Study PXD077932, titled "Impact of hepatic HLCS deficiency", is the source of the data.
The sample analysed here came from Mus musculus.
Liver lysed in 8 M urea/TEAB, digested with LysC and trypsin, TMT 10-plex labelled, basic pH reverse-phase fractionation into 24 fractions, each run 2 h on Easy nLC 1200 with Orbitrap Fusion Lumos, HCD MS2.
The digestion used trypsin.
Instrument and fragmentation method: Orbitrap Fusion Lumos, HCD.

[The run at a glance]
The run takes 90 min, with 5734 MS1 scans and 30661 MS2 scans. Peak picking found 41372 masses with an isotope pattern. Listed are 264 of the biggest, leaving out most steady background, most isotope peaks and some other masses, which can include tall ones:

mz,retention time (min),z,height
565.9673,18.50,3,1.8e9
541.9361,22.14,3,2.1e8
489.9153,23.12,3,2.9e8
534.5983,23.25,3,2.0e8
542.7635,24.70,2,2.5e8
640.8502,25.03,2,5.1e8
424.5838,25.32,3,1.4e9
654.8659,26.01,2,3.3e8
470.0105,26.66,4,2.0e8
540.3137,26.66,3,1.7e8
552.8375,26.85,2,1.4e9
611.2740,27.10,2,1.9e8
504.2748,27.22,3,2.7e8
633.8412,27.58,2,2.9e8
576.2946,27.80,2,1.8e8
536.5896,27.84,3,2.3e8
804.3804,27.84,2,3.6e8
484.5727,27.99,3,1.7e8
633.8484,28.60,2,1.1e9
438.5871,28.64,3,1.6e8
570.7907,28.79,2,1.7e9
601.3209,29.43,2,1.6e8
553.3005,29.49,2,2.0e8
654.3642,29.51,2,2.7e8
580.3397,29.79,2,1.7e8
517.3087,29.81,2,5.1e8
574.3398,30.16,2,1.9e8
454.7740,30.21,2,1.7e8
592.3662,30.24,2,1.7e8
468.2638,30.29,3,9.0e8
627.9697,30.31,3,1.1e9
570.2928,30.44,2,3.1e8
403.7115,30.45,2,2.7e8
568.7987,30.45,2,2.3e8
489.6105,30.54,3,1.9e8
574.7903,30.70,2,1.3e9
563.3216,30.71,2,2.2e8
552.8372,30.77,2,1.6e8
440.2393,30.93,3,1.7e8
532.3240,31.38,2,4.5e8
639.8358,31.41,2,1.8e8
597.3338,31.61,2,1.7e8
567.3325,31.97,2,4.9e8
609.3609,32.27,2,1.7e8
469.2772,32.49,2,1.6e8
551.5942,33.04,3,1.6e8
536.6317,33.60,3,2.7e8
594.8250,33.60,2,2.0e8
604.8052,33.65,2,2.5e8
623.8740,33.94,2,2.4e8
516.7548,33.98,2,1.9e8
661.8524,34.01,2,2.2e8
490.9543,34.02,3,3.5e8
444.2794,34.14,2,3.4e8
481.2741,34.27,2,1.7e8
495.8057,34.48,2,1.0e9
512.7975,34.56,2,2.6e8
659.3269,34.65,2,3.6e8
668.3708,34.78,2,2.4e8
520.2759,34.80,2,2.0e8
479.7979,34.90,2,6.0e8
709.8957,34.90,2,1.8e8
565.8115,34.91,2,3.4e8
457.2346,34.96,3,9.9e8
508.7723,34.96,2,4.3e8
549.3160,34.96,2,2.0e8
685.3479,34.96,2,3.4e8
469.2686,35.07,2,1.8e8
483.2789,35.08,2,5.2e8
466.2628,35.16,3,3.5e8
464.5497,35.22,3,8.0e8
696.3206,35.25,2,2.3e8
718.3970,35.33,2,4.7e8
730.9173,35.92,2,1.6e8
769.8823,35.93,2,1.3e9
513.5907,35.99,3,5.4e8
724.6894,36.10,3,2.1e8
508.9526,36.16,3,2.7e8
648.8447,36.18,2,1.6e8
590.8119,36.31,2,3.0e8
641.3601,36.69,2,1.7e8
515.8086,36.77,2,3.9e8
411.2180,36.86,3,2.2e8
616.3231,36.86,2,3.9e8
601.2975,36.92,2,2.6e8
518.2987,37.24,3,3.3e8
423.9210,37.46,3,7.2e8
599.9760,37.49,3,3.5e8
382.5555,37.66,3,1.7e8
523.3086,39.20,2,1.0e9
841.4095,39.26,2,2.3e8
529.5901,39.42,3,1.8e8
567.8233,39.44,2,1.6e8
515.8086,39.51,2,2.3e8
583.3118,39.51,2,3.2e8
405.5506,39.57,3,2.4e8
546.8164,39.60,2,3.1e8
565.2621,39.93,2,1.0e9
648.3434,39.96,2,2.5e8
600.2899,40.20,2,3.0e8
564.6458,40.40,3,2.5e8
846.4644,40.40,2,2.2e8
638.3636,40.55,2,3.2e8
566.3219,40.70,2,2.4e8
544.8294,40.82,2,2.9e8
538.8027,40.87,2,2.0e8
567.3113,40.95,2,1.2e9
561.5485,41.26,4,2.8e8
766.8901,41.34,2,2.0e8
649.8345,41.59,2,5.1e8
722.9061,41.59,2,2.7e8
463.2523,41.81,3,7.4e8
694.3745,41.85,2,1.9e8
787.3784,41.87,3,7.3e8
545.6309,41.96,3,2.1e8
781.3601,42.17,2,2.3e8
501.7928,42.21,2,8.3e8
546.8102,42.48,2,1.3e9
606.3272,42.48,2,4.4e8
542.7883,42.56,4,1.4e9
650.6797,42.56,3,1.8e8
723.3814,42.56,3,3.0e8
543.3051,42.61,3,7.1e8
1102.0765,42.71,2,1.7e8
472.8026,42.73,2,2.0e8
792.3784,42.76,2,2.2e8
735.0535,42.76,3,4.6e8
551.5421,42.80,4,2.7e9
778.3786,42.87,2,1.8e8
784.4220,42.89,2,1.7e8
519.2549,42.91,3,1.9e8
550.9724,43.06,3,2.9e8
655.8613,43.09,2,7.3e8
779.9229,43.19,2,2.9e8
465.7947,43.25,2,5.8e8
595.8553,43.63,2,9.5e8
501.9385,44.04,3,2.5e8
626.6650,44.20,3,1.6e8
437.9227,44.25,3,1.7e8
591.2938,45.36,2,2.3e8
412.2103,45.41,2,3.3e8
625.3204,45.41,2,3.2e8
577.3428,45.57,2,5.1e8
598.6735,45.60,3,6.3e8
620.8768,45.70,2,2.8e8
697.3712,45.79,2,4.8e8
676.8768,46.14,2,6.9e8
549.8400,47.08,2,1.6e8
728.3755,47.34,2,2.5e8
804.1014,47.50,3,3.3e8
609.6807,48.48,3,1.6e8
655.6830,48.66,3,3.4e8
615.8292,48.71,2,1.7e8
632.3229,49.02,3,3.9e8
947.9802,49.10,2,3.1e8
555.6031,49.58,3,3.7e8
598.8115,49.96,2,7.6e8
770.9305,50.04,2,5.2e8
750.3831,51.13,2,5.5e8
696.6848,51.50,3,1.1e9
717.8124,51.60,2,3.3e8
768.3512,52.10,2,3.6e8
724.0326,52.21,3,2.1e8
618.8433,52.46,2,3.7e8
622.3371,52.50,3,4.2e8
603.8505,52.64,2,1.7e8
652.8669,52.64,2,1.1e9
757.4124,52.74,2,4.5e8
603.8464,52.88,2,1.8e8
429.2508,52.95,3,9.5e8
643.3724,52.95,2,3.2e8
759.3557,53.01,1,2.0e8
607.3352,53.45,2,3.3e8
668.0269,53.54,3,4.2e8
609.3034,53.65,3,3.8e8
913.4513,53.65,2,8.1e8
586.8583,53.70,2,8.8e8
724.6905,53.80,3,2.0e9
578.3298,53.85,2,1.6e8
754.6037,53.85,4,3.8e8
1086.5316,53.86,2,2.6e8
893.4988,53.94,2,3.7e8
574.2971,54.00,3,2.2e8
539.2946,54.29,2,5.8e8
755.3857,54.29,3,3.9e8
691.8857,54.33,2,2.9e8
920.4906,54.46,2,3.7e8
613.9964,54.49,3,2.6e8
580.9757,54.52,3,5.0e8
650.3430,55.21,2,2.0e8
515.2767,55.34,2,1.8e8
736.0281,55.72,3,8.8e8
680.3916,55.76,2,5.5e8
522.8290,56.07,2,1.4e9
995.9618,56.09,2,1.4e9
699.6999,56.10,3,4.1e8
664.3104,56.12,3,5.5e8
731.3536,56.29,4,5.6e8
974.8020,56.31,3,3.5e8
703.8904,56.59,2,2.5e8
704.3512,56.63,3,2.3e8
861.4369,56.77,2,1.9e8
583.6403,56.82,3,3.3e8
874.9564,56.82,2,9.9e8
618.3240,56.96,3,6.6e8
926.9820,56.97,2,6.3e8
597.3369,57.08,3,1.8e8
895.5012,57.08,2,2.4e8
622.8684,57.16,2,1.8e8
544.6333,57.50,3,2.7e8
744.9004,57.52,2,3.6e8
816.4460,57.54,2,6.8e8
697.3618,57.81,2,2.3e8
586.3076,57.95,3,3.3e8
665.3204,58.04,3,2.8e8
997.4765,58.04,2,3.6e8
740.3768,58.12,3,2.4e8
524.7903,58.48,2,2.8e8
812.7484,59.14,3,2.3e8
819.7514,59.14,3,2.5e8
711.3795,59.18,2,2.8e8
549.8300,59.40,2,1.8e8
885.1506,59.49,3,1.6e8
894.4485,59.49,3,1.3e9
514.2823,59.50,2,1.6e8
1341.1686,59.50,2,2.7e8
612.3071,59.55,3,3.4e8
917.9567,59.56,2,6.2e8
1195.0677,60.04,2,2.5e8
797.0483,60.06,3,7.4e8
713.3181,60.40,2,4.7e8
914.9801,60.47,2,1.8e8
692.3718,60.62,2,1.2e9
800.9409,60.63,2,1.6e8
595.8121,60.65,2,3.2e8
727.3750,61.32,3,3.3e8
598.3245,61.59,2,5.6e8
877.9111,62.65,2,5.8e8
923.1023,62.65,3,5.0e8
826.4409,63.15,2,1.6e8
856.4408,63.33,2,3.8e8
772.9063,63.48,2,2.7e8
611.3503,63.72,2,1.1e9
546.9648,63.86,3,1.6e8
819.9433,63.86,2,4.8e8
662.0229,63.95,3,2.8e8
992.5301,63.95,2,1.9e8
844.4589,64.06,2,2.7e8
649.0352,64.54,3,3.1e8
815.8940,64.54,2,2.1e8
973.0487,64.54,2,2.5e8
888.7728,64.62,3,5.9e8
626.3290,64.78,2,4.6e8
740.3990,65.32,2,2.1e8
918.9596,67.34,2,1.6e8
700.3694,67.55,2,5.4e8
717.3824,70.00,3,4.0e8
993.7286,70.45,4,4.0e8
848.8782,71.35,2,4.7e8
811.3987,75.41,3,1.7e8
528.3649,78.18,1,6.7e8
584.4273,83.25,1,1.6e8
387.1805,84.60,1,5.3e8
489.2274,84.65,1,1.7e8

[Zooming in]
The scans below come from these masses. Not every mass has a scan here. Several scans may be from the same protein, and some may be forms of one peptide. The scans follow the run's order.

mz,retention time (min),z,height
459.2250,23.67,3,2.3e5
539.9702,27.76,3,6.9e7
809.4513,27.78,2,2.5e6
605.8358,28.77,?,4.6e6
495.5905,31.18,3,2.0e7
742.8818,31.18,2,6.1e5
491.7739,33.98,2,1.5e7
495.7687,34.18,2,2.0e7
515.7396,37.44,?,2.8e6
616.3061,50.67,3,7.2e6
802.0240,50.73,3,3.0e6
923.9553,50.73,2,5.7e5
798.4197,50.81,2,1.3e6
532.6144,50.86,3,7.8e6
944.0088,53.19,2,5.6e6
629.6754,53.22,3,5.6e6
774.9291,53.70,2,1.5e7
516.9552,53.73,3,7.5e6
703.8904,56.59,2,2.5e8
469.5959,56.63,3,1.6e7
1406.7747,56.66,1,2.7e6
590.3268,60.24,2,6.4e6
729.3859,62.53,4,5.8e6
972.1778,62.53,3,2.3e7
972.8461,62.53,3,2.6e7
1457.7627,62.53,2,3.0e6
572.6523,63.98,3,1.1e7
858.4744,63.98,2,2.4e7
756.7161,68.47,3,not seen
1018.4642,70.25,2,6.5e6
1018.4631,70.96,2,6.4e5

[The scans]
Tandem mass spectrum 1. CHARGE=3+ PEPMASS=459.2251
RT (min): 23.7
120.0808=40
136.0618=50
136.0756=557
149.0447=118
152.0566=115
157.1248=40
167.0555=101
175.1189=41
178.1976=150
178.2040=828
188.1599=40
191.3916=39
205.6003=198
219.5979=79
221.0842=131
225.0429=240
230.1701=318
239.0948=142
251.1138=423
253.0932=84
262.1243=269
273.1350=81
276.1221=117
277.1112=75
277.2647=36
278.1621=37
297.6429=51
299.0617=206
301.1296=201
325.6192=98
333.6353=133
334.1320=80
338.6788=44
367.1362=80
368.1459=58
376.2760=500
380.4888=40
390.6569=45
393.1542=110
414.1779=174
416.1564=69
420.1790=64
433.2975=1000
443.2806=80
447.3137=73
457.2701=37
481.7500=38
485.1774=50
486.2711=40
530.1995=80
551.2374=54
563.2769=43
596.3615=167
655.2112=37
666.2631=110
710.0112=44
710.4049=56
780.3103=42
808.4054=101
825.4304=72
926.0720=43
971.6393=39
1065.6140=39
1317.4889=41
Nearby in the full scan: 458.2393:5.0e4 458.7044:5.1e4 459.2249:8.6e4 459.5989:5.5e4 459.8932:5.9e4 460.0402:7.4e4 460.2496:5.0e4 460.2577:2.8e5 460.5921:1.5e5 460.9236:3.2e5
Leading candidate: (+42.01)-AHYHDNYGK(+229.16)
Confidence: firm
Other contenders: none
Peak labels: immonium Y 136.0756; tag ion 230.1701; b2 251.1138; int(HD) 253.0932; int(HY-CO) 273.1350; b4 2+ 276.1221; int(HY) 301.1296; b5 2+ 333.6353; int(HDN) 367.1362; y1 376.2760; b6 2+ 390.6569; b3 414.1779; int(YHD) 416.1564; y2 433.2975; y6 2+ 481.7500; int(YHDN) 530.1995; b4 551.2374; y7 2+ 563.2769; y3 596.3615; b5 666.2631; y4 710.4049; b6 780.3103; y5-NH3 808.4054; y5 825.4304

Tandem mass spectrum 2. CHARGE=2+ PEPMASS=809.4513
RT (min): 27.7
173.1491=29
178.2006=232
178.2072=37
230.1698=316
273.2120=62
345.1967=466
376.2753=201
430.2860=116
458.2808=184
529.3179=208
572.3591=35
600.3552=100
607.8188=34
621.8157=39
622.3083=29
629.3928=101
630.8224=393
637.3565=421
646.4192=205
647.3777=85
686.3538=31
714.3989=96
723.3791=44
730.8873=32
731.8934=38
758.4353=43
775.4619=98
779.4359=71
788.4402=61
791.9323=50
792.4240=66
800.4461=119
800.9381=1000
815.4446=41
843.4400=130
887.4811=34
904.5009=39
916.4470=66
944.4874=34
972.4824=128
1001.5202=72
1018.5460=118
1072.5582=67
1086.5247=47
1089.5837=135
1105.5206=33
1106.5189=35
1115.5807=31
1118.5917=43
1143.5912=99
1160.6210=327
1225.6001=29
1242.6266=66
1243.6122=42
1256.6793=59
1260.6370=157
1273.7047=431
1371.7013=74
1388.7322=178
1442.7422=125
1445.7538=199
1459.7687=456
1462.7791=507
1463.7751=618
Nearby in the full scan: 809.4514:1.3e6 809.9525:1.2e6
Leading candidate: (+229.16)-DIAANEENRK(+229.16)
Confidence: firm
Other contenders: none
Peak labels: tag ion 230.1698; b1 345.1967; y1 376.2753; a2 430.2860; b2 458.2808; b3 529.3179; a4 572.3591; b4 600.3552; b9 2+ 621.8157; y3-NH3 629.3928; y9 2+ 637.3565; y3 646.4192; b5 714.3989; y4-NH3 758.4353; y4 775.4619; precursor-H2O 2+ 800.4461; precursor-NH3 2+ 800.9381; a6 815.4446; b6 843.4400; y5-NH3 887.4811; y5 904.5009; a7 944.4874; b7 972.4824; y6-NH3 1001.5202; y6 1018.5460; y7-NH3 1072.5582; b8 1086.5247; y7 1089.5837; y8-NH3 1143.5912; y8 1160.6210; b9-NH3 1225.6001; b9 1242.6266; y9-NH3 1256.6793; y9 1273.7047

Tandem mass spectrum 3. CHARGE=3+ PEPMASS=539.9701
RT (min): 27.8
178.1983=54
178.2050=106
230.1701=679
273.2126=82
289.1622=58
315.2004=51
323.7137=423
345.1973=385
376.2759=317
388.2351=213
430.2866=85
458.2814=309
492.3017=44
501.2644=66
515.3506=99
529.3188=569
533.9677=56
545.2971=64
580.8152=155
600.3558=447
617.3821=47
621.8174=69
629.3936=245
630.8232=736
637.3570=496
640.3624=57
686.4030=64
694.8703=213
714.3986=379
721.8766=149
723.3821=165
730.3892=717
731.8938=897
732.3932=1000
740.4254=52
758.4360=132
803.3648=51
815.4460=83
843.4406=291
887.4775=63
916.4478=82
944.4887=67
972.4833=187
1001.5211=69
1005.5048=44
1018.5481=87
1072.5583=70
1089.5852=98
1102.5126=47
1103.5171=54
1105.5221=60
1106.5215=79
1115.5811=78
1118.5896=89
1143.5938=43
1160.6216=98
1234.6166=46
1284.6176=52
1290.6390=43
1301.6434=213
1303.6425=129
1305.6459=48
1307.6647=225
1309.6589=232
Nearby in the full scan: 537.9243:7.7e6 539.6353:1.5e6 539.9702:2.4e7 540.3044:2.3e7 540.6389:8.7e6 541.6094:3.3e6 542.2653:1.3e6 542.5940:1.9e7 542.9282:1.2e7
Same neutral mass as scan 2, in a different charge state and at about the same time. Recurring here: that scan's b6, b7, b9 2+, y1, y6, y7, y8 and y9 2+.
Leading candidate: (+229.16)-DIAANEENRK(+229.16)
Confidence: firm
Other contenders: none
Peak labels: tag ion 230.1701; y3-NH3 2+ 315.2004; y3 2+ 323.7137; b1 345.1973; y1 376.2759; y4 2+ 388.2351; a2 430.2866; b2 458.2814; y6-NH3 2+ 501.2644; y2-NH3 515.3506; b3 529.3188; precursor-H2O 3+ 533.9677; y7 2+ 545.2971; y8 2+ 580.8152; b4 600.3558; b9 2+ 621.8174; y3-NH3 629.3936; y9 2+ 637.3570; a5 686.4030; b5 714.3986; y4-NH3 758.4360; a6 815.4460; b6 843.4406; y5-NH3 887.4775; a7 944.4887; b7 972.4833; y6-NH3 1001.5211; y6 1018.5481; y7-NH3 1072.5583; y7 1089.5852; y8-NH3 1143.5938; y8 1160.6216

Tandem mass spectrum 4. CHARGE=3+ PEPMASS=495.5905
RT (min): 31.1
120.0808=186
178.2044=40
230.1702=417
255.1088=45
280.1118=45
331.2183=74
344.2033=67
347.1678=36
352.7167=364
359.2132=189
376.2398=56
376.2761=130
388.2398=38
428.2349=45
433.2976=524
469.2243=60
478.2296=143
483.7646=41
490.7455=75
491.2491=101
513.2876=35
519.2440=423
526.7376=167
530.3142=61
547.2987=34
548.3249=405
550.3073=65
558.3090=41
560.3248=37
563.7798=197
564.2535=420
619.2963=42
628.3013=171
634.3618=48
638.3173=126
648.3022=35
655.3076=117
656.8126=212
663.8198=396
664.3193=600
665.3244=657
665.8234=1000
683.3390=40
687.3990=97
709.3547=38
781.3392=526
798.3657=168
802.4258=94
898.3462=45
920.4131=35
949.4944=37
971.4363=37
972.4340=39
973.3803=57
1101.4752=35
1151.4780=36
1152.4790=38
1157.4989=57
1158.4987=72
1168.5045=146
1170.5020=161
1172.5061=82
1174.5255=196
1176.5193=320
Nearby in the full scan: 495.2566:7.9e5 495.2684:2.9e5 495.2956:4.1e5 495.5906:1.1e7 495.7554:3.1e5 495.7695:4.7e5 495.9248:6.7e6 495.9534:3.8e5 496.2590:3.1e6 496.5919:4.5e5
Leading candidate: (+229.16)-EC(+57.02)FDRDGK(+229.16)
Confidence: firm
Other contenders: none
Peak labels: immonium F 120.0808; tag ion 230.1702; a1 331.2183; y4-NH3 2+ 344.2033; y4 2+ 352.7167; b1 359.2132; y1 376.2761; y2 433.2976; b5 2+ 469.2243; y6 2+ 483.7646; a2 491.2491; b2 519.2440; b6 2+ 526.7376; y3-H2O 530.3142; y3 548.3249; y7 2+ 563.7798; a3 638.3173; b3-H2O 648.3022; y4-NH3 687.3990; b4 781.3392; y5-NH3 802.4258; b5-NH3 920.4131; y6-NH3 949.4944

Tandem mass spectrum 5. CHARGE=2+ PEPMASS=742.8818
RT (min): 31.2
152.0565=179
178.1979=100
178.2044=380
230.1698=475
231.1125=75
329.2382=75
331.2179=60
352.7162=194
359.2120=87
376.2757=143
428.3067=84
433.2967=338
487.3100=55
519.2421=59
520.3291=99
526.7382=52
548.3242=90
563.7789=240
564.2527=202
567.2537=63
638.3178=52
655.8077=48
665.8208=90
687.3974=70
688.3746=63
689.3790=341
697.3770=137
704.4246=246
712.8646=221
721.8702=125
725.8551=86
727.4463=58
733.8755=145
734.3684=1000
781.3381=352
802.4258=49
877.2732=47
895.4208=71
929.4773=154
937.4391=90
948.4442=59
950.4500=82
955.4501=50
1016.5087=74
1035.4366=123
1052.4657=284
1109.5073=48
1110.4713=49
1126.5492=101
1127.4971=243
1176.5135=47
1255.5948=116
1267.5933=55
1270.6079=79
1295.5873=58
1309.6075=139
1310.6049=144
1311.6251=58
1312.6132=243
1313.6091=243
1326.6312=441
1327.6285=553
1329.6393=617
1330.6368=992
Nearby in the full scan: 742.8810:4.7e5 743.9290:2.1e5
Same neutral mass as scan 4, in a different charge state and at about the same time. Shared peaks include that scan's b2, b4, b6 2+, y1, y2, y3, y4 2+ and y7 2+.
Leading candidate: (+229.16)-EC(+57.02)FDRDGK(+229.16)
Confidence: firm
Other contenders: none
Peak labels: tag ion 230.1698; a1 331.2179; y4 2+ 352.7162; b1 359.2120; y1 376.2757; y2 433.2967; b2 519.2421; b6 2+ 526.7382; y3 548.3242; y7 2+ 563.7789; a3 638.3178; y4-NH3 687.3974; y4 704.4246; precursor-H2O 2+ 733.8755; precursor-NH3 2+ 734.3684; b4 781.3381; y5-NH3 802.4258; b5 937.4391; b6-NH3 1035.4366; b6 1052.4657; y7 1126.5492

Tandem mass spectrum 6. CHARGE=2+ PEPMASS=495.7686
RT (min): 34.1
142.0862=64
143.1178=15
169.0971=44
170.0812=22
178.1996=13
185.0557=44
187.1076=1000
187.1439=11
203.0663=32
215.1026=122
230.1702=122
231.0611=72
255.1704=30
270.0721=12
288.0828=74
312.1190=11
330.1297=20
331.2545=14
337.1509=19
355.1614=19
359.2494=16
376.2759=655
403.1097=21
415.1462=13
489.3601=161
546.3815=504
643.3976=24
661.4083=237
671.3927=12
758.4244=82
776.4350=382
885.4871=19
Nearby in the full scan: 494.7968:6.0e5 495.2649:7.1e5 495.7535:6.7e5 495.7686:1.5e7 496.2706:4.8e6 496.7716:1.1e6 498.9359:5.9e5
Leading candidate: DVDDGLK(+229.16)
Confidence: firm
Other contenders: none
Peak labels: a2 187.1076; int(DD-CO) 203.0663; b2 215.1026; tag ion 230.1702; int(DD) 231.0611; int(DDG) 288.0828; b3-H2O 312.1190; b3 330.1297; y1-NH3 359.2494; y1 376.2759; y2 489.3601; y3 546.3815; y4-H2O 643.3976; y4 661.4083; y5-H2O 758.4244; y5 776.4350

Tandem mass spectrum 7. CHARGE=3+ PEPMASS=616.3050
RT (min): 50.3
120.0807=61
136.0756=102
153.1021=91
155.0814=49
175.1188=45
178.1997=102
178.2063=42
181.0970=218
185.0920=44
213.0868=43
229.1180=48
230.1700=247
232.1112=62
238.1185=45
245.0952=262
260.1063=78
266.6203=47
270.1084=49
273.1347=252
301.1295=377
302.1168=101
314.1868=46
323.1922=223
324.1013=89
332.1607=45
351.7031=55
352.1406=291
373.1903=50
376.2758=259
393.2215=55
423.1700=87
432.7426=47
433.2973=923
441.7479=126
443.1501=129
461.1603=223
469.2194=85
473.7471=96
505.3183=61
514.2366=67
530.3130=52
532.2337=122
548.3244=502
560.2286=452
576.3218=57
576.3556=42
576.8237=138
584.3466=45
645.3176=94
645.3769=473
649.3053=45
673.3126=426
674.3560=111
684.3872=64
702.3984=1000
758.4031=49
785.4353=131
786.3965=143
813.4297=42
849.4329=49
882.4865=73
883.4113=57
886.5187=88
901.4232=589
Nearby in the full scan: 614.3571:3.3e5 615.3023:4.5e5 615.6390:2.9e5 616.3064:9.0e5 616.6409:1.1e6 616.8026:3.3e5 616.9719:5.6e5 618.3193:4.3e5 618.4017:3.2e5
Leading candidate: HYC(+57.02)VILDPM(+15.99)GPDGK(+229.16)
Confidence: firm
Other contenders: none
Peak labels: immonium Y 136.0756; int(GP) 155.0814; int(DP-CO) 185.0920; int(DP) 213.0868; int(LD) 229.1180; tag ion 230.1700; int(C(+57.02)V-CO) 232.1112; int(PM(+15.99)) 245.0952; int(C(+57.02)V) 260.1063; int(GPD) 270.1084; a2 273.1347; b2 301.1295; int(PM(+15.99)G) 302.1168; y4-H2O 2+ 314.1868; y4 2+ 323.1922; int(YC(+57.02)) 324.1013; y5 2+ 351.7031; int(C(+57.02)VI) 373.1903; y1 376.2758; int(YC(+57.02)V) 423.1700; y2 433.2973; y7-CH4SO 2+ 441.7479; b3-H2O 443.1501; b3 461.1603; y7 2+ 473.7471; y3-H2O 530.3130; a4 532.2337; y3 548.3244; b4 560.2286; a5 645.3176; y4 645.3769; b5 673.3126; y5-H2O 684.3872; y5 702.3984; a6 758.4031; y6-CH4SO 785.4353; b6 786.3965; y6 849.4329; y7-CH4SO 882.4865; b7-H2O 883.4113; b7 901.4232

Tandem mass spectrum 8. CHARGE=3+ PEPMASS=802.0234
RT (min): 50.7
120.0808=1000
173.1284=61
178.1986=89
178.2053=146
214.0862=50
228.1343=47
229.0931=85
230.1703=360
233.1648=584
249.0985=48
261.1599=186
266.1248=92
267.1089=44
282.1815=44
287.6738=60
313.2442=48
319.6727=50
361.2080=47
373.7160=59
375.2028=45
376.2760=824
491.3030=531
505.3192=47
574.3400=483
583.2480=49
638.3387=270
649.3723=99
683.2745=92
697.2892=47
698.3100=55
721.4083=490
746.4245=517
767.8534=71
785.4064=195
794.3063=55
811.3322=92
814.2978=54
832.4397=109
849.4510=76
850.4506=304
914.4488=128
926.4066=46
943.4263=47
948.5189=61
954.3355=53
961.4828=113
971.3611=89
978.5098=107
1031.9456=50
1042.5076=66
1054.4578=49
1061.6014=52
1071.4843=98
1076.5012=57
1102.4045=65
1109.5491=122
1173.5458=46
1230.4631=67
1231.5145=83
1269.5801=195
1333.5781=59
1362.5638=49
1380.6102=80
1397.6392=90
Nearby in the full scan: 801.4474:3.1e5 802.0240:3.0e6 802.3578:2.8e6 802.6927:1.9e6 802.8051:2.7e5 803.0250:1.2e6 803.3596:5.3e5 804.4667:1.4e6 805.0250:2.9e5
Leading candidate: FLNNSTEHQC(+57.02)MQEFM(+15.99)DK(+229.16)
Confidence: firm
Other contenders: none
Peak labels: immonium F 120.0808; int(LN) 228.1343; int(NN) 229.0931; tag ion 230.1703; a2 233.1648; int(EH-H2O) 249.0985; b2 261.1599; int(HQ) 266.1248; int(EH) 267.1089; y3-CH4SO 2+ 287.6738; y3 2+ 319.6727; b3 375.2028; y1 376.2760; y2 491.3030; y3-CH4SO 574.3400; y3 638.3387; y4-CH4SO 721.4083; y4 785.4064; y5-CH4SO 850.4506; y5 914.4488; b8-NH3 926.4066; b8 943.4263; y6-CH4SO 978.5098; y6 1042.5076; b9-NH3 1054.4578; b9 1071.4843; y7-CH4SO 1109.5491; y7 1173.5458; b10 1231.5145; y8-CH4SO 1269.5801; y8 1333.5781; b11 1362.5638; y9-CH4SO 1397.6392

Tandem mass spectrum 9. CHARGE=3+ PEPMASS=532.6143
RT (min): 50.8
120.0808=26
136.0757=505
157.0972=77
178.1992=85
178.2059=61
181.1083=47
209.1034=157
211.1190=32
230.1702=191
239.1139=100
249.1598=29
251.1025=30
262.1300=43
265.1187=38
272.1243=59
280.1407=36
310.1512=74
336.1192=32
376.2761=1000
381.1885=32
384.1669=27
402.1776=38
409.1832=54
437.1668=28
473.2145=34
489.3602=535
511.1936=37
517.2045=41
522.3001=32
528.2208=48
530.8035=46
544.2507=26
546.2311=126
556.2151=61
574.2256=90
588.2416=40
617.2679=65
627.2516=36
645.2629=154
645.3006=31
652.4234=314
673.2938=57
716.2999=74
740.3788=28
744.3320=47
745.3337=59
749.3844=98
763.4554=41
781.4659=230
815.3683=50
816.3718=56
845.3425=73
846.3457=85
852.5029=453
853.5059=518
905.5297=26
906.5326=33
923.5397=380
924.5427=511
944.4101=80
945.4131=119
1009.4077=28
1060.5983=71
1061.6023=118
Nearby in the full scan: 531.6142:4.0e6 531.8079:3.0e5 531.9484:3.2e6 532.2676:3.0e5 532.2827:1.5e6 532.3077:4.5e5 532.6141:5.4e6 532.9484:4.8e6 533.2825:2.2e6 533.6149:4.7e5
Leading candidate: VGDYTHAAEYLK(+229.16)
Confidence: firm
Other contenders: none
Peak labels: immonium Y 136.0757; b2 157.0972; int(HA-CO) 181.1083; int(HA) 209.1034; int(TH-CO) 211.1190; tag ion 230.1702; int(TH) 239.1139; int(YT) 265.1187; b3 272.1243; int(HAA) 280.1407; int(THA) 310.1512; int(GDY) 336.1192; y1 376.2761; int(THAA) 381.1885; int(YTH-H2O) 384.1669; int(YTH) 402.1776; int(HAAE) 409.1832; int(GDYT) 437.1668; int(YTHA) 473.2145; y2 489.3602; int(DYTH) 517.2045; y7 2+ 530.8035; a6 645.3006; y3 652.4234; b6 673.2938; b7 744.3320; y4-H2O 763.4554; y4 781.4659; b8 815.3683; y5 852.5029; y6-H2O 905.5297; y6 923.5397; b9 944.4101; y7 1060.5983

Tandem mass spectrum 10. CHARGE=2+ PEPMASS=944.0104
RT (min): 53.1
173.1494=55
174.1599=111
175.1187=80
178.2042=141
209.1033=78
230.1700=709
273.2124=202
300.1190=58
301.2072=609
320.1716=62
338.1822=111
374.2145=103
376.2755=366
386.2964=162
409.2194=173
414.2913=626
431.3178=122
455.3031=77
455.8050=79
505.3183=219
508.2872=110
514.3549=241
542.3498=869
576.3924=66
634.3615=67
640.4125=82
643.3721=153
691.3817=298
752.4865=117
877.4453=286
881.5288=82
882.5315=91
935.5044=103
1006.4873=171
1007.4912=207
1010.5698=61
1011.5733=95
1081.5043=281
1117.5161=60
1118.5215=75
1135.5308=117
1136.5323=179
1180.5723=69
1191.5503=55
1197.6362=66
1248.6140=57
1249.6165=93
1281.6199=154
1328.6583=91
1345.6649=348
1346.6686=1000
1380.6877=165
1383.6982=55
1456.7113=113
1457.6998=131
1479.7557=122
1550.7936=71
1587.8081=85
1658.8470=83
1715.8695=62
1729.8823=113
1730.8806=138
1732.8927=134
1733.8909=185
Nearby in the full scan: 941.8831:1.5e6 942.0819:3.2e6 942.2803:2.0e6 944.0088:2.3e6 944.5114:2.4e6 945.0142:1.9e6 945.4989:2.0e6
Leading candidate: (+229.16)-ALQPLEEGEGEEK(+229.16)
Confidence: firm
Other contenders: none
Peak labels: tag ion 230.1700; a1 273.2124; b1 301.2072; y1 376.2755; a2 386.2964; b2 414.2913; y2 505.3183; a3 514.3549; b3 542.3498; y3 634.3615; y4 691.3817; b5 752.4865; y6 877.4453; b6 881.5288; b6 isotope 882.5315; y7 1006.4873; y7 isotope 1007.4912; b7 1010.5698; y8-H2O 1117.5161; y8-H2O isotope 1118.5215; y8 1135.5308; y9 1248.6140; y10 1345.6649; y11-NH3 1456.7113

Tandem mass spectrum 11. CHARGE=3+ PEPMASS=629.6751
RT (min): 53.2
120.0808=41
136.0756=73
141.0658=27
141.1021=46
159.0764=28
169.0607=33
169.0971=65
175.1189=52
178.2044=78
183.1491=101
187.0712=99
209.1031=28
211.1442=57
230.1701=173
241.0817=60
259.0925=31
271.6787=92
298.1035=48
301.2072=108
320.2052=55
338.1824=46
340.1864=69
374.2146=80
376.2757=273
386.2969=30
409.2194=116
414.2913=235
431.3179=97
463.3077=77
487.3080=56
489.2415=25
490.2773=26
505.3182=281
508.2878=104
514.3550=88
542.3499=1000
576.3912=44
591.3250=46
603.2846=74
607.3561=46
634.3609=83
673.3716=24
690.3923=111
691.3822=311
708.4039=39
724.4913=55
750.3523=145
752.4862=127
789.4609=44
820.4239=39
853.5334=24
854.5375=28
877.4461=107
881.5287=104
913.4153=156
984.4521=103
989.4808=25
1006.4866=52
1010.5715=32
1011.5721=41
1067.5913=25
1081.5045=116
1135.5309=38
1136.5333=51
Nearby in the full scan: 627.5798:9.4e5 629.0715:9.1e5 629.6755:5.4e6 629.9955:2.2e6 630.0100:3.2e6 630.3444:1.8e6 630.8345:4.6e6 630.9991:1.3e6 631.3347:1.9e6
The same neutral mass as scan 10, in a different charge state and at about the same time. Shared peaks include that scan's b7, y1, y2, y3, y4, y6, y7 and y8.
Leading candidate: (+229.16)-ALQPLEEGEGEEK(+229.16)
Confidence: firm
Other contenders: none
Peak labels: int(EG-CO) 159.0764; int(EG-H2O) 169.0607; int(PL-CO) 183.1491; int(EG) 187.0712; int(PL) 211.1442; tag ion 230.1701; int(EE-H2O) 241.0817; int(EE) 259.0925; b1 301.2072; int(PLE) 340.1864; y1 376.2757; a2 386.2969; b2 414.2913; y2-H2O 487.3080; y2 505.3182; a3 514.3550; b3 542.3499; y3 634.3609; y4-H2O 673.3716; y4 691.3822; a5 724.4913; b5 752.4862; y5 820.4239; a6 853.5334; y6 877.4461; b6 881.5287; y7 1006.4866; b7 1010.5715; b8 1067.5913; y8 1135.5309; y8 isotope 1136.5333

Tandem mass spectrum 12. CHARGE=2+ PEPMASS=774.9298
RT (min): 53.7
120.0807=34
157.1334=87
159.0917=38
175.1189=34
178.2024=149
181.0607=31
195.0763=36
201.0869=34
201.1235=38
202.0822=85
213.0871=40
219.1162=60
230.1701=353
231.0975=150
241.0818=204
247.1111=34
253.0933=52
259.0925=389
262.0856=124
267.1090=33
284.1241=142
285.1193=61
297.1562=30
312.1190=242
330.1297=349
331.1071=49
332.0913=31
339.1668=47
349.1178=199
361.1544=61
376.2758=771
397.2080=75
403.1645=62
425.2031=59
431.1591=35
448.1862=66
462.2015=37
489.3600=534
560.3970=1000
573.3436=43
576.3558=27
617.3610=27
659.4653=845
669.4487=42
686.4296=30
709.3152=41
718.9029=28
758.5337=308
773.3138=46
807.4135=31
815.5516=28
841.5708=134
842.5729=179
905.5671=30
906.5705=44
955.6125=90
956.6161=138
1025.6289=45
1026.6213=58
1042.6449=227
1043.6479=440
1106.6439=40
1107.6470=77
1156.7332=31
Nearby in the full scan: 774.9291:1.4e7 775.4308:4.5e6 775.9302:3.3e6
Leading candidate: EEAISNM(+15.99)VVALK(+229.16)
Confidence: firm
Other contenders: none
Peak labels: int(EA) 201.0869; int(IS) 201.1235; int(SN) 202.0822; int(M(+15.99)V-CO) 219.1162; tag ion 230.1701; a2 231.0975; b2-H2O 241.0818; int(M(+15.99)V) 247.1111; b2 259.0925; int(NM(+15.99)) 262.0856; b3-H2O 312.1190; b3 330.1297; int(SNM(+15.99)-H2O) 331.1071; int(SNM(+15.99)) 349.1178; int(NM(+15.99)V) 361.1544; y1 376.2758; b4-H2O 425.2031; int(SNM(+15.99)V) 448.1862; int(ISNM(+15.99)) 462.2015; y2 489.3600; y3 560.3970; y4 659.4653; y5 758.5337; b7-H2O 773.3138; y6-CH4SO 841.5708; y6 905.5671; y7-CH4SO 955.6125; y8-CH4SO 1042.6449; y8 1106.6439

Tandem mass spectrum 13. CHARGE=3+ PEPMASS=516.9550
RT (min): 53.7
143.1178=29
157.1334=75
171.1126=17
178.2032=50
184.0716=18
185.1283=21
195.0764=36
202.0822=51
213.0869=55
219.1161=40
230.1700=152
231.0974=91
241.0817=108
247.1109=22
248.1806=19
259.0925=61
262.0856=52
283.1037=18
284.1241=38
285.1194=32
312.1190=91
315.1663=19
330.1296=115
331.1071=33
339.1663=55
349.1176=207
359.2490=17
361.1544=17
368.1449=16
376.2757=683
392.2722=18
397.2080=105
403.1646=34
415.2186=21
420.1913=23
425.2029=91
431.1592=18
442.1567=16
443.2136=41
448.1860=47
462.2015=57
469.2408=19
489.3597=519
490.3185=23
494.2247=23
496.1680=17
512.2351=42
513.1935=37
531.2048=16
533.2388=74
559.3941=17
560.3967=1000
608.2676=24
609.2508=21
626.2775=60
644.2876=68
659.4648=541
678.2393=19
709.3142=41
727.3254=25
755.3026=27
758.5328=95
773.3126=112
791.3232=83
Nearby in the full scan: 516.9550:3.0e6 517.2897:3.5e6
The same neutral mass as scan 12, in a different charge state and at about the same time. The peaks in common include that scan's b2, b3, y1, y2, y3, y4 and y5.
Leading candidate: EEAISNM(+15.99)VVALK(+229.16)
Confidence: firm
Other contenders: none
Peak labels: int(VA-CO) 143.1178; int(AI-CO) 157.1334; int(VA) 171.1126; int(SN-H2O) 184.0716; int(AI) 185.1283; int(SN) 202.0822; int(M(+15.99)V-CO) 219.1161; tag ion 230.1700; a2 231.0974; b2-H2O 241.0817; int(M(+15.99)V) 247.1109; b2 259.0925; int(NM(+15.99)) 262.0856; b3-H2O 312.1190; int(ISN) 315.1663; b3 330.1296; int(SNM(+15.99)-H2O) 331.1071; int(SNM(+15.99)) 349.1176; y1-NH3 359.2490; int(NM(+15.99)V) 361.1544; y1 376.2757; a4 415.2186; b4-H2O 425.2029; b4 443.2136; int(SNM(+15.99)V) 448.1860; int(ISNM(+15.99)) 462.2015; y2 489.3597; b5-H2O 512.2351; y3 560.3967; b6-H2O 626.2775; b6 644.2876; y4 659.4648; b7-CH4SO 727.3254; y5 758.5328; b7-H2O 773.3126; b7 791.3232

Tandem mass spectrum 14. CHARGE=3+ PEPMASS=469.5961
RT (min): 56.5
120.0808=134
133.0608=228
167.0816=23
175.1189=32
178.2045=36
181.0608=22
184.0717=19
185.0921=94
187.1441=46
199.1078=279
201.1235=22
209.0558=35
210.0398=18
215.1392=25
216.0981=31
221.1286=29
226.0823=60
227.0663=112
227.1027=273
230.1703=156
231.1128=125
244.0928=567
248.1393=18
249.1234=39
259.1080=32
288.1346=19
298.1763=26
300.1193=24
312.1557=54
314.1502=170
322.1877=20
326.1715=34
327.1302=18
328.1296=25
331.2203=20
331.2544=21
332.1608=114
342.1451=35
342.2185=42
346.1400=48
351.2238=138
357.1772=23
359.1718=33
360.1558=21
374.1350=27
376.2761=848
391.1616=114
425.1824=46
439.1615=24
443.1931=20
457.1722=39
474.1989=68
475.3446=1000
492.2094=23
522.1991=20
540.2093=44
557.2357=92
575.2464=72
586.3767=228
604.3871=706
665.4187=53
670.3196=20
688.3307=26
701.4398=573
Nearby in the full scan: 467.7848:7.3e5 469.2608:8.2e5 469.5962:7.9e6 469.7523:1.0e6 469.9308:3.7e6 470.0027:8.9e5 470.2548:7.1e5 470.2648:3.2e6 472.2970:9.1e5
Leading candidate: DQFTTLPEVK(+229.16)
Confidence: firm
Other contenders: none
Peak labels: immonium F 120.0808; int(TL-CO) 187.1441; int(PE-CO) 199.1078; int(TL) 215.1392; a2 216.0981; int(FT-CO) 221.1286; b2-H2O 226.0823; b2-NH3 227.0663; int(PE) 227.1027; tag ion 230.1703; int(FT-H2O) 231.1128; b2 244.0928; int(FT) 249.1234; int(PEV) 326.1715; y4-H2O 2+ 342.2185; y4 2+ 351.2238; b3-NH3 374.1350; y1 376.2761; b3 391.1616; b4-H2O 474.1989; y2 475.3446; b4 492.2094; b5-H2O 575.2464; y3-H2O 586.3767; y3 604.3871; b6-H2O 688.3307; y4 701.4398

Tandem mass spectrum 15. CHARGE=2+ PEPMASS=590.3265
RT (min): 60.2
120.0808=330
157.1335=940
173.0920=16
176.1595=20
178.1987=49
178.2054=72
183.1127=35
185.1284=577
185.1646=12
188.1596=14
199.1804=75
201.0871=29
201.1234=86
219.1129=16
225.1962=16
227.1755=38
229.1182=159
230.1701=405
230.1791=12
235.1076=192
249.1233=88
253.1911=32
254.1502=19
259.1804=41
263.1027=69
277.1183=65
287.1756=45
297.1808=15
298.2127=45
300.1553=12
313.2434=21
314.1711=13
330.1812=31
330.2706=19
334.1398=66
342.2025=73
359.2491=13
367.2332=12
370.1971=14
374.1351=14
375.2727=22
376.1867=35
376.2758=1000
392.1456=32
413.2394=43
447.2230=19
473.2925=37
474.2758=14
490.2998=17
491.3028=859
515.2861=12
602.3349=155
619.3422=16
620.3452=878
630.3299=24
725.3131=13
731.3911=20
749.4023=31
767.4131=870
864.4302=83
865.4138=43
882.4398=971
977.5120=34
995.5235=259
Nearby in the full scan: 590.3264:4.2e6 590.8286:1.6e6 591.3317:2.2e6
Leading candidate: ALLDFEDK(+229.16)
Confidence: firm
Other contenders: none
Peak labels: immonium F 120.0808; a2 157.1335; b2 185.1284; int(LL-CO) 199.1804; int(LD-CO) 201.1234; int(LL) 227.1755; int(LD) 229.1182; tag ion 230.1701; int(DF-CO) 235.1076; int(FE-CO) 249.1233; int(DF) 263.1027; int(FE) 277.1183; b3 298.2127; int(LLD) 342.2025; y1-NH3 359.2491; int(DFE-H2O) 374.1351; int(LDF) 376.1867; y1 376.2758; int(DFE) 392.1456; b4 413.2394; y2-H2O 473.2925; y2-NH3 474.2758; y2 491.3028; y3-H2O 602.3349; y3 620.3452; y4-H2O 749.4023; y4 767.4131; y5-H2O 864.4302; y5-NH3 865.4138; y5 882.4398; y6-H2O 977.5120; y6 995.5235

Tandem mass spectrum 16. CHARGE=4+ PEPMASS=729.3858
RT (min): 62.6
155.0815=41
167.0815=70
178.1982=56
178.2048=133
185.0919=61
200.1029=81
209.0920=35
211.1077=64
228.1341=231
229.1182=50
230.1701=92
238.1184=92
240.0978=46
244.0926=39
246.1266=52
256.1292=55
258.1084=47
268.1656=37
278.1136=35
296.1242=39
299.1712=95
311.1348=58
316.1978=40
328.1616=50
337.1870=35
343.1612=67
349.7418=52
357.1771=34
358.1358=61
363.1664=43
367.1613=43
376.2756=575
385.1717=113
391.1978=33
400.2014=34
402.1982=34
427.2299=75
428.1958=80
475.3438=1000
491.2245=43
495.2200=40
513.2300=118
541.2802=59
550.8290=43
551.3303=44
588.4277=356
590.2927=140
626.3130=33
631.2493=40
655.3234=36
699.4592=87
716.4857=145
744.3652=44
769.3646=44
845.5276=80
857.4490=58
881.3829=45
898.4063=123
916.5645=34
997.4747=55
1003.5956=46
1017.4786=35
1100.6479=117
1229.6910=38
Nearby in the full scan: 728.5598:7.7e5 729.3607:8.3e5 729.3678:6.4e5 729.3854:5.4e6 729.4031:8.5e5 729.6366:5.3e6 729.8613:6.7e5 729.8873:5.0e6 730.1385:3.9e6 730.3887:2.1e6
Leading candidate: VQAQYPGIC(+57.02)INNEVVEPSAEQIVK(+229.16)
Confidence: firm
Other contenders: none
Peak labels: int(PG) 155.0815; int(PS-H2O) 167.0815; int(PS) 185.0919; int(QA) 200.1029; b2-NH3 211.1077; b2 228.1341; int(EV) 229.1182; tag ion 230.1701; int(PSA-H2O) 238.1184; int(EQ-H2O) 240.0978; int(NE) 244.0926; int(PSA) 256.1292; int(EQ) 258.1084; int(PGI) 268.1656; b3 299.1712; int(QAQ) 328.1616; int(NEV) 343.1612; int(NNE) 358.1358; int(AQY) 363.1664; y1 376.2756; int(EPSA) 385.1717; b4 427.2299; int(PGIC(+57.02)) 428.1958; y2 475.3438; int(QAQY) 491.2245; int(PSAEQ) 513.2300; int(PGIC(+57.02)I) 541.2802; y8 2+ 550.8290; y8 2+ isotope 551.3303; y3 588.4277; b5 590.2927; int(PSAEQI) 626.3130; int(PGIC(+57.02)IN) 655.3234; y4-NH3 699.4592; y4 716.4857; b7 744.3652; y5 845.5276; b8 857.4490; y6 916.5645; y7 1003.5956; b9 1017.4786; y8 1100.6479; y9 1229.6910

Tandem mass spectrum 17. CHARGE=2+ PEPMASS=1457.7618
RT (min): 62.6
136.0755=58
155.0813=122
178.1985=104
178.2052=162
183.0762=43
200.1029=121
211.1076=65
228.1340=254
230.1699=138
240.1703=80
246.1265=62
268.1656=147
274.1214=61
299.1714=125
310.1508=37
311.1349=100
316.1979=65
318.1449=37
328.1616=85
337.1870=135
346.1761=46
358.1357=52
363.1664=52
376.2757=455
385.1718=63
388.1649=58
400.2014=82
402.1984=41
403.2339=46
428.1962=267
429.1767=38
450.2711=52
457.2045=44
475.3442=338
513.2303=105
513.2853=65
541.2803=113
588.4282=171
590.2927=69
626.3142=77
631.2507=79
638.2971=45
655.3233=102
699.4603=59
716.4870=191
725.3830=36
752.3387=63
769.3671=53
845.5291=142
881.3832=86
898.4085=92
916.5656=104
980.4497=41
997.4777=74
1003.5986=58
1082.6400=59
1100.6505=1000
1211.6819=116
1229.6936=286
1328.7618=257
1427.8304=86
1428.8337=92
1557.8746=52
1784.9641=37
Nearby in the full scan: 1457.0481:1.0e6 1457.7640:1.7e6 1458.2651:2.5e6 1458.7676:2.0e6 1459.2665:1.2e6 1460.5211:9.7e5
Same neutral mass as scan 16, at another charge and at about the same time. Recurring here: that scan's y2, y3, y4, y5, y6, y7, y8 and y9.
Leading candidate: VQAQYPGIC(+57.02)INNEVVEPSAEQIVK(+229.16)
Confidence: firm
Other contenders: none
Peak labels: immonium Y 136.0755; int(PG) 155.0813; int(QA) 200.1029; b2-NH3 211.1076; b2 228.1340; tag ion 230.1699; int(IC(+57.02)-CO) 246.1265; int(PGI) 268.1656; int(IC(+57.02)) 274.1214; b3 299.1714; int(YPG) 318.1449; int(QAQ) 328.1616; int(NNE) 358.1357; int(AQY) 363.1664; y1 376.2757; int(EPSA) 385.1718; int(C(+57.02)IN) 388.1649; int(PGIC(+57.02)) 428.1962; int(NNEV) 457.2045; y2 475.3442; int(PSAEQ) 513.2303; int(PGIC(+57.02)I) 541.2803; y3 588.4282; b5 590.2927; int(PSAEQI) 626.3142; int(PGIC(+57.02)IN) 655.3233; y4-NH3 699.4603; y4 716.4870; y5 845.5291; y6 916.5656; y7 1003.5986; y8-H2O 1082.6400; y8 1100.6505; y9-H2O 1211.6819; y9 1229.6936; y10 1328.7618; y11 1427.8304; y11 isotope 1428.8337; y14 1784.9641

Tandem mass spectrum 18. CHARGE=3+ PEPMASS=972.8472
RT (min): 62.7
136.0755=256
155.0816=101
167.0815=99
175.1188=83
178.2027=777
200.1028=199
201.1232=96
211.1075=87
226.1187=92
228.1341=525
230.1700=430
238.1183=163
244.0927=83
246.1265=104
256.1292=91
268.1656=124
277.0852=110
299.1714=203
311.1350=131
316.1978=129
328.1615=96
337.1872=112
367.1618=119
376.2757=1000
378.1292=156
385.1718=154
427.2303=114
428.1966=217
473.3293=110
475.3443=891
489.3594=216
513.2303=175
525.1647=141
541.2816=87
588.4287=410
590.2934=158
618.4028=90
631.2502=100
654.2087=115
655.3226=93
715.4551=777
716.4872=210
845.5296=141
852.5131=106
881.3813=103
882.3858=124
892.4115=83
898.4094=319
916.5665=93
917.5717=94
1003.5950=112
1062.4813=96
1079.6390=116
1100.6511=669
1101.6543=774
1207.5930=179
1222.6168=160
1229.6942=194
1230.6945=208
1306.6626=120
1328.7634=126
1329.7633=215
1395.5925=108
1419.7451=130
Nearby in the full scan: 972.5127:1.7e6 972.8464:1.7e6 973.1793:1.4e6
Against scan 16, this peptide measures about 2.01 Da heavier. Recurring here: that scan's y2, y3, y4, y5, y6, y7, y8 and y9.
Leading candidate: (+229.16)-AQYPGIC(+57.02)INNEVVEPSAEQIVK(+229.16)
Confidence: good
Other contenders: none
Peak labels: immonium Y 136.0755; tag ion 230.1700; int(PSA-H2O) 238.1183; int(PSA) 256.1292; int(PGI) 268.1656; y1 376.2757; int(EPSA) 385.1718; int(PGIC(+57.02)) 428.1966; y2 475.3443; int(PSAEQ) 513.2303; int(PGIC(+57.02)I) 541.2816; y3 588.4287; int(PGIC(+57.02)IN) 655.3226; y4 716.4872; y5 845.5296; y6 916.5665; y6 isotope 917.5717; y7 1003.5950; y8 1100.6511; y8 isotope 1101.6543; y9 1229.6942; y9 isotope 1230.6945; y10 1328.7634

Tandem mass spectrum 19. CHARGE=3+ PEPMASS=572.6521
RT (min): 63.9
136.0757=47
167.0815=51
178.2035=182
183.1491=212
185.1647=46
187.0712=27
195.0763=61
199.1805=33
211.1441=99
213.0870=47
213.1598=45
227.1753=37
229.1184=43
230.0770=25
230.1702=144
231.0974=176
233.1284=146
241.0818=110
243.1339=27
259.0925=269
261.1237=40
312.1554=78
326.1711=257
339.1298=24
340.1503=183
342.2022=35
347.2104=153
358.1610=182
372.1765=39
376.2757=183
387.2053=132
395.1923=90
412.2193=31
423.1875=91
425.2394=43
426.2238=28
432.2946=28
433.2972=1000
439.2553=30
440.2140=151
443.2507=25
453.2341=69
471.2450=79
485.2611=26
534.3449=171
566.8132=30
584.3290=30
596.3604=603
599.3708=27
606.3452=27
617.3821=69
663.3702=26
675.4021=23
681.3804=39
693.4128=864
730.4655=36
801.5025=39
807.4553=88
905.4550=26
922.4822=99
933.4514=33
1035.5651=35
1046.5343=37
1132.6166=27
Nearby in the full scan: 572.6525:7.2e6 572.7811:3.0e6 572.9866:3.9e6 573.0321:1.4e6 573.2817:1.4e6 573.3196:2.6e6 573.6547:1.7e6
Leading candidate: EEVLLPLDNPYGK(+229.16)
Confidence: firm
Other contenders: none
Peak labels: immonium Y 136.0757; int(LP-CO) 183.1491; int(VL-CO) 185.1647; int(LL-CO) 199.1805; int(LP) 211.1441; int(VL) 213.1598; int(LL) 227.1753; int(EV) 229.1184; int(DN) 230.0770; tag ion 230.1702; a2 231.0974; int(PY-CO) 233.1284; b2-H2O 241.0818; b2 259.0925; int(PY) 261.1237; int(PLD) 326.1711; b3-H2O 340.1503; int(EVL) 342.2022; y4 2+ 347.2104; b3 358.1610; y1 376.2757; y2 433.2972; int(LPLD) 439.2553; int(PLDN) 440.2140; a4 443.2507; b4-H2O 453.2341; b4 471.2450; y8 2+ 566.8132; b5 584.3290; y3 596.3604; b6-H2O 663.3702; y4-H2O 675.4021; b6 681.3804; y4 693.4128; y5 807.4553; y6-NH3 905.4550; y6 922.4822; y7 1035.5651; y8 1132.6166

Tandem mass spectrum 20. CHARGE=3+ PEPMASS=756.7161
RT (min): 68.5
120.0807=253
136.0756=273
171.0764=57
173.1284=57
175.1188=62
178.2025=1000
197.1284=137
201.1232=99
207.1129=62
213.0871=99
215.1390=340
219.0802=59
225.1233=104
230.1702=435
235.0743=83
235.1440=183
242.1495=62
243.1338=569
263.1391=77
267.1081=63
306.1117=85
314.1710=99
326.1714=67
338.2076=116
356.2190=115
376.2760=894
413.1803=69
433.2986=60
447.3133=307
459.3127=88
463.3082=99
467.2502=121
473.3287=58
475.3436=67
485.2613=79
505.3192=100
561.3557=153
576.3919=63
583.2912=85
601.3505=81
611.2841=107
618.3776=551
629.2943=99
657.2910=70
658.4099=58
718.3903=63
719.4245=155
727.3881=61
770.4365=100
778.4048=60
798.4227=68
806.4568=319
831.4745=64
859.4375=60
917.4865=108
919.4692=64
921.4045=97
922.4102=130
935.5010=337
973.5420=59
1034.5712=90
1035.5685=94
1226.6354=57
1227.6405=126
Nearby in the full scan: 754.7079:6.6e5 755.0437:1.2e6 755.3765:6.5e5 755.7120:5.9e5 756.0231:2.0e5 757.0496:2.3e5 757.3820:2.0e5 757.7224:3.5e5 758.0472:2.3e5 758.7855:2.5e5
Leading candidate: ELLELEAM(+15.99)SMAVESTGNAK(+229.16)
Confidence: tentative
Other contenders: ELLELEAMSM(+15.99)AVESTGNAK(+229.16) [tentative]
Too few site-determining ions to place the modification firmly.
Peak labels, taking the likeliest candidate: a2 215.1390; int(AM(+15.99)) 219.0802; b2-H2O 225.1233; tag ion 230.1702; int(M(+15.99)S) 235.0743; b2 243.1338; int(AM(+15.99)S) 306.1117; int(LEA) 314.1710; b3-H2O 338.2076; b3 356.2190; y1 376.2760; y2 447.3133; b4-H2O 467.2502; b4 485.2613; y3 561.3557; y4-NH3 601.3505; y4 618.3776; y5 719.4245; b6 727.3881; b7 798.4227; y6 806.4568; y7-H2O 917.4865; y7 935.5010; y8 1034.5712; y8 isotope 1035.5685

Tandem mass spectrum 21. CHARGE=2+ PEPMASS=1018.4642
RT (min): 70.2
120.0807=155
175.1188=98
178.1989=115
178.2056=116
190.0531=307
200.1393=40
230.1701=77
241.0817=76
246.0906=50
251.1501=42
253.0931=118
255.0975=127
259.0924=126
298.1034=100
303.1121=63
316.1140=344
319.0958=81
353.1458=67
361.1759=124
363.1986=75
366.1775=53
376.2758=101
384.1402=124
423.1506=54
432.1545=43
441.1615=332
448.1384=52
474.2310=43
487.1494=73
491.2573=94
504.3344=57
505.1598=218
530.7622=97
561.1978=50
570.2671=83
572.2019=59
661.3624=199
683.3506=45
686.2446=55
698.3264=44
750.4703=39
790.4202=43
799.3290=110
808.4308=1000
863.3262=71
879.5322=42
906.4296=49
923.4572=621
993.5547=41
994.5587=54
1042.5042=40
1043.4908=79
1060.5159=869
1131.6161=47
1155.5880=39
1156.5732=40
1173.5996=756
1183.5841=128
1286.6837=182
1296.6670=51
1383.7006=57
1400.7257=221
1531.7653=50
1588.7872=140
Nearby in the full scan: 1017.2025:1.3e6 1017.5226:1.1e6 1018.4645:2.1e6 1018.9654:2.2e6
Leading candidate: (+42.01)-M(+15.99)EEGMNILHDFGIQSTR
Confidence: firm
Other contenders: none
Peak labels: immonium F 120.0807; y1 175.1188; b1 190.0531; int(EE-H2O) 241.0817; int(MN) 246.0906; int(LH) 251.1501; int(HD) 253.0931; b2-CH4SO 255.0975; int(EE) 259.0924; int(EEG-H2O) 298.1034; int(GMN) 303.1121; int(EEG) 316.1140; b2 319.0958; y3 363.1986; int(LHD) 366.1775; b3-CH4SO 384.1402; int(EGMN) 432.1545; b4-CH4SO 441.1615; b3 448.1384; y4-NH3 474.2310; b4-H2O 487.1494; y4 491.2573; b4 505.1598; y9 2+ 530.7622; b5-CH4SO 572.2019; y6 661.3624; b6-CH4SO 686.2446; y7-H2O 790.4202; b7-CH4SO 799.3290; y7 808.4308; b7 863.3262; y8-NH3 906.4296; y8 923.4572; y9-H2O 1042.5042; y9-NH3 1043.4908; y9 1060.5159; y10-H2O 1155.5880; y10-NH3 1156.5732; y10 1173.5996; y11 1286.6837; y12-NH3 1383.7006; y12 1400.7257; y13 1531.7653; y14 1588.7872

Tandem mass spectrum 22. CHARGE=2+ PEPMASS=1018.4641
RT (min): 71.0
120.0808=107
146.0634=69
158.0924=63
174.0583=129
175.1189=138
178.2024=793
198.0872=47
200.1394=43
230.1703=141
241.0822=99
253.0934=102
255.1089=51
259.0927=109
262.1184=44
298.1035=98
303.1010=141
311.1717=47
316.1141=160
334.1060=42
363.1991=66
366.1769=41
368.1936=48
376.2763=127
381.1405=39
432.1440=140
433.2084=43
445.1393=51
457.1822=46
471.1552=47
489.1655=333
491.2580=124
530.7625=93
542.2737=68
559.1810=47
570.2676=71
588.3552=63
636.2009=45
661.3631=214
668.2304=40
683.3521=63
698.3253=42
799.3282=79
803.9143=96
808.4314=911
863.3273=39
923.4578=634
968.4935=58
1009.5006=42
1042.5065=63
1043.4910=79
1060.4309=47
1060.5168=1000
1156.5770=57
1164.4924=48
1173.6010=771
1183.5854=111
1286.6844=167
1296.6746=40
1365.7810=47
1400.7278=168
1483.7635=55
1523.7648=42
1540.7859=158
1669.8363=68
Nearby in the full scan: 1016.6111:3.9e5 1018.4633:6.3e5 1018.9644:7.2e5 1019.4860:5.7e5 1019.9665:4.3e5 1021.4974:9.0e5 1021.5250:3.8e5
Same precursor as scan 21. A modification may sit on another residue here, which would move the fragments between the two sites. Shared peaks include scan 21's y6, y7, y8, y9, y9 2+, y10, y11 and y12.
Leading candidate: (+42.01)-MEEGM(+15.99)NILHDFGIQSTR
Confidence: firm
Other contenders: none
Peak labels: immonium F 120.0808; a1 146.0634; y1-NH3 158.0924; b1 174.0583; y1 175.1189; int(EE-H2O) 241.0822; int(HD) 253.0934; int(EE) 259.0927; int(EEG-H2O) 298.1035; b2 303.1010; int(EEG) 316.1141; int(EGM(+15.99)) 334.1060; y3 363.1991; int(LHD) 366.1769; b3 432.1440; int(DFGI) 433.2084; int(HDFG) 457.1822; b4-H2O 471.1552; b4 489.1655; y4 491.2580; y9 2+ 530.7625; b5 636.2009; y6 661.3631; b7-CH4SO 799.3282; y7 808.4314; b7 863.3273; y8 923.4578; y9-H2O 1042.5065; y9-NH3 1043.4910; y9 1060.5168; y10-NH3 1156.5770; b10-CH4SO 1164.4924; y10 1173.6010; y11 1286.6844; y12 1400.7278; y13-CH4SO 1483.7635; y14-CH4SO 1540.7859; y15-CH4SO 1669.8363

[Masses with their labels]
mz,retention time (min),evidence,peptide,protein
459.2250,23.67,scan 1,(+42.01)-AHYHDNYGK(+229.16),Uox
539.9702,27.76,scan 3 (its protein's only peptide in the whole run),(+229.16)-DIAANEENRK(+229.16),Sh3bgrl (rests on one peptide)
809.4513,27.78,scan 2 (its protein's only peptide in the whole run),(+229.16)-DIAANEENRK(+229.16),Sh3bgrl (rests on one peptide)
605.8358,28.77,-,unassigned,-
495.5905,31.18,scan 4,(+229.16)-EC(+57.02)FDRDGK(+229.16),Mvp
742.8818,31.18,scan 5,(+229.16)-EC(+57.02)FDRDGK(+229.16),Mvp
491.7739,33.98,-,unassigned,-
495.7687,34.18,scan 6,DVDDGLK(+229.16),Acaca
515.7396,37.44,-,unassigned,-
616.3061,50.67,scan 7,HYC(+57.02)VILDPM(+15.99)GPDGK(+229.16),Mvp
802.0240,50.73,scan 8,FLNNSTEHQC(+57.02)MQEFM(+15.99)DK(+229.16),Hnmt
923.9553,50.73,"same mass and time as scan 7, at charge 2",HYC(+57.02)VILDPM(+15.99)GPDGK(+229.16),Mvp
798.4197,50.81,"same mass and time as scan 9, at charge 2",VGDYTHAAEYLK(+229.16),Rnmt
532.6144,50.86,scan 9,VGDYTHAAEYLK(+229.16),Rnmt
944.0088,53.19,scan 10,(+229.16)-ALQPLEEGEGEEK(+229.16),Mvp
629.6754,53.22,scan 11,(+229.16)-ALQPLEEGEGEEK(+229.16),Mvp
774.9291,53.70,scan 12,EEAISNM(+15.99)VVALK(+229.16),Acaca (or a close relative)
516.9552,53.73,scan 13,EEAISNM(+15.99)VVALK(+229.16),Acaca (or a close relative)
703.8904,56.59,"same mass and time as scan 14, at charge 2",DQFTTLPEVK(+229.16),Uox
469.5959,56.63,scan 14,DQFTTLPEVK(+229.16),Uox
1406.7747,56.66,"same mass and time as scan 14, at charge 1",DQFTTLPEVK(+229.16),Uox
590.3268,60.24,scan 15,ALLDFEDK(+229.16),Mvp
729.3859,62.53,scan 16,VQAQYPGIC(+57.02)INNEVVEPSAEQIVK(+229.16),Hnmt
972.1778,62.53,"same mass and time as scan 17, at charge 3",VQAQYPGIC(+57.02)INNEVVEPSAEQIVK(+229.16),Hnmt
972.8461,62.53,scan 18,(+229.16)-AQYPGIC(+57.02)INNEVVEPSAEQIVK(+229.16),Hnmt
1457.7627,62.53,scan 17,VQAQYPGIC(+57.02)INNEVVEPSAEQIVK(+229.16),Hnmt
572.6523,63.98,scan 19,EEVLLPLDNPYGK(+229.16),Uox
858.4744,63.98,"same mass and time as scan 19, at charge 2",EEVLLPLDNPYGK(+229.16),Uox
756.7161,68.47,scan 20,ELLELEAM(+15.99)SMAVESTGNAK(+229.16) (site uncertain),Mvp
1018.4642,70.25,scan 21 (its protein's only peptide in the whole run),(+42.01)-M(+15.99)EEGMNILHDFGIQSTR,G6pc1 (rests on one peptide)
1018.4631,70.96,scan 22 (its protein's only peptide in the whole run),(+42.01)-MEEGM(+15.99)NILHDFGIQSTR,G6pc1 (rests on one peptide)

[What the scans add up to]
- Scans 1, 14 and 19: 3 peptides of Uricase (Uox, P25688). These scans cover residues 2-10, 176-185 and 278-290 of its 303 residues.
- Scans 4, 5, 7, 10, 11, 15 and 20: 5 peptides of Major vault protein (Mvp, Q9EQK5). These scans cover residues 125-132, 181-188, 280-293, 336-348 and 705-723 of its 861 residues.
- Scans 6, 12 and 13: 2 peptides of Acetyl-CoA carboxylase 1 (Acaca, Q5SWU9). These scans cover residues 292-298 and 567-578 of its 2345 residues. 1 of the peptides could also come from a close relative.
- Scans 8, 16, 17 and 18: 3 peptides of Histamine N-methyltransferase (Hnmt, Q91VF2). These scans cover residues 22-38 and 74-97 of its 295 residues.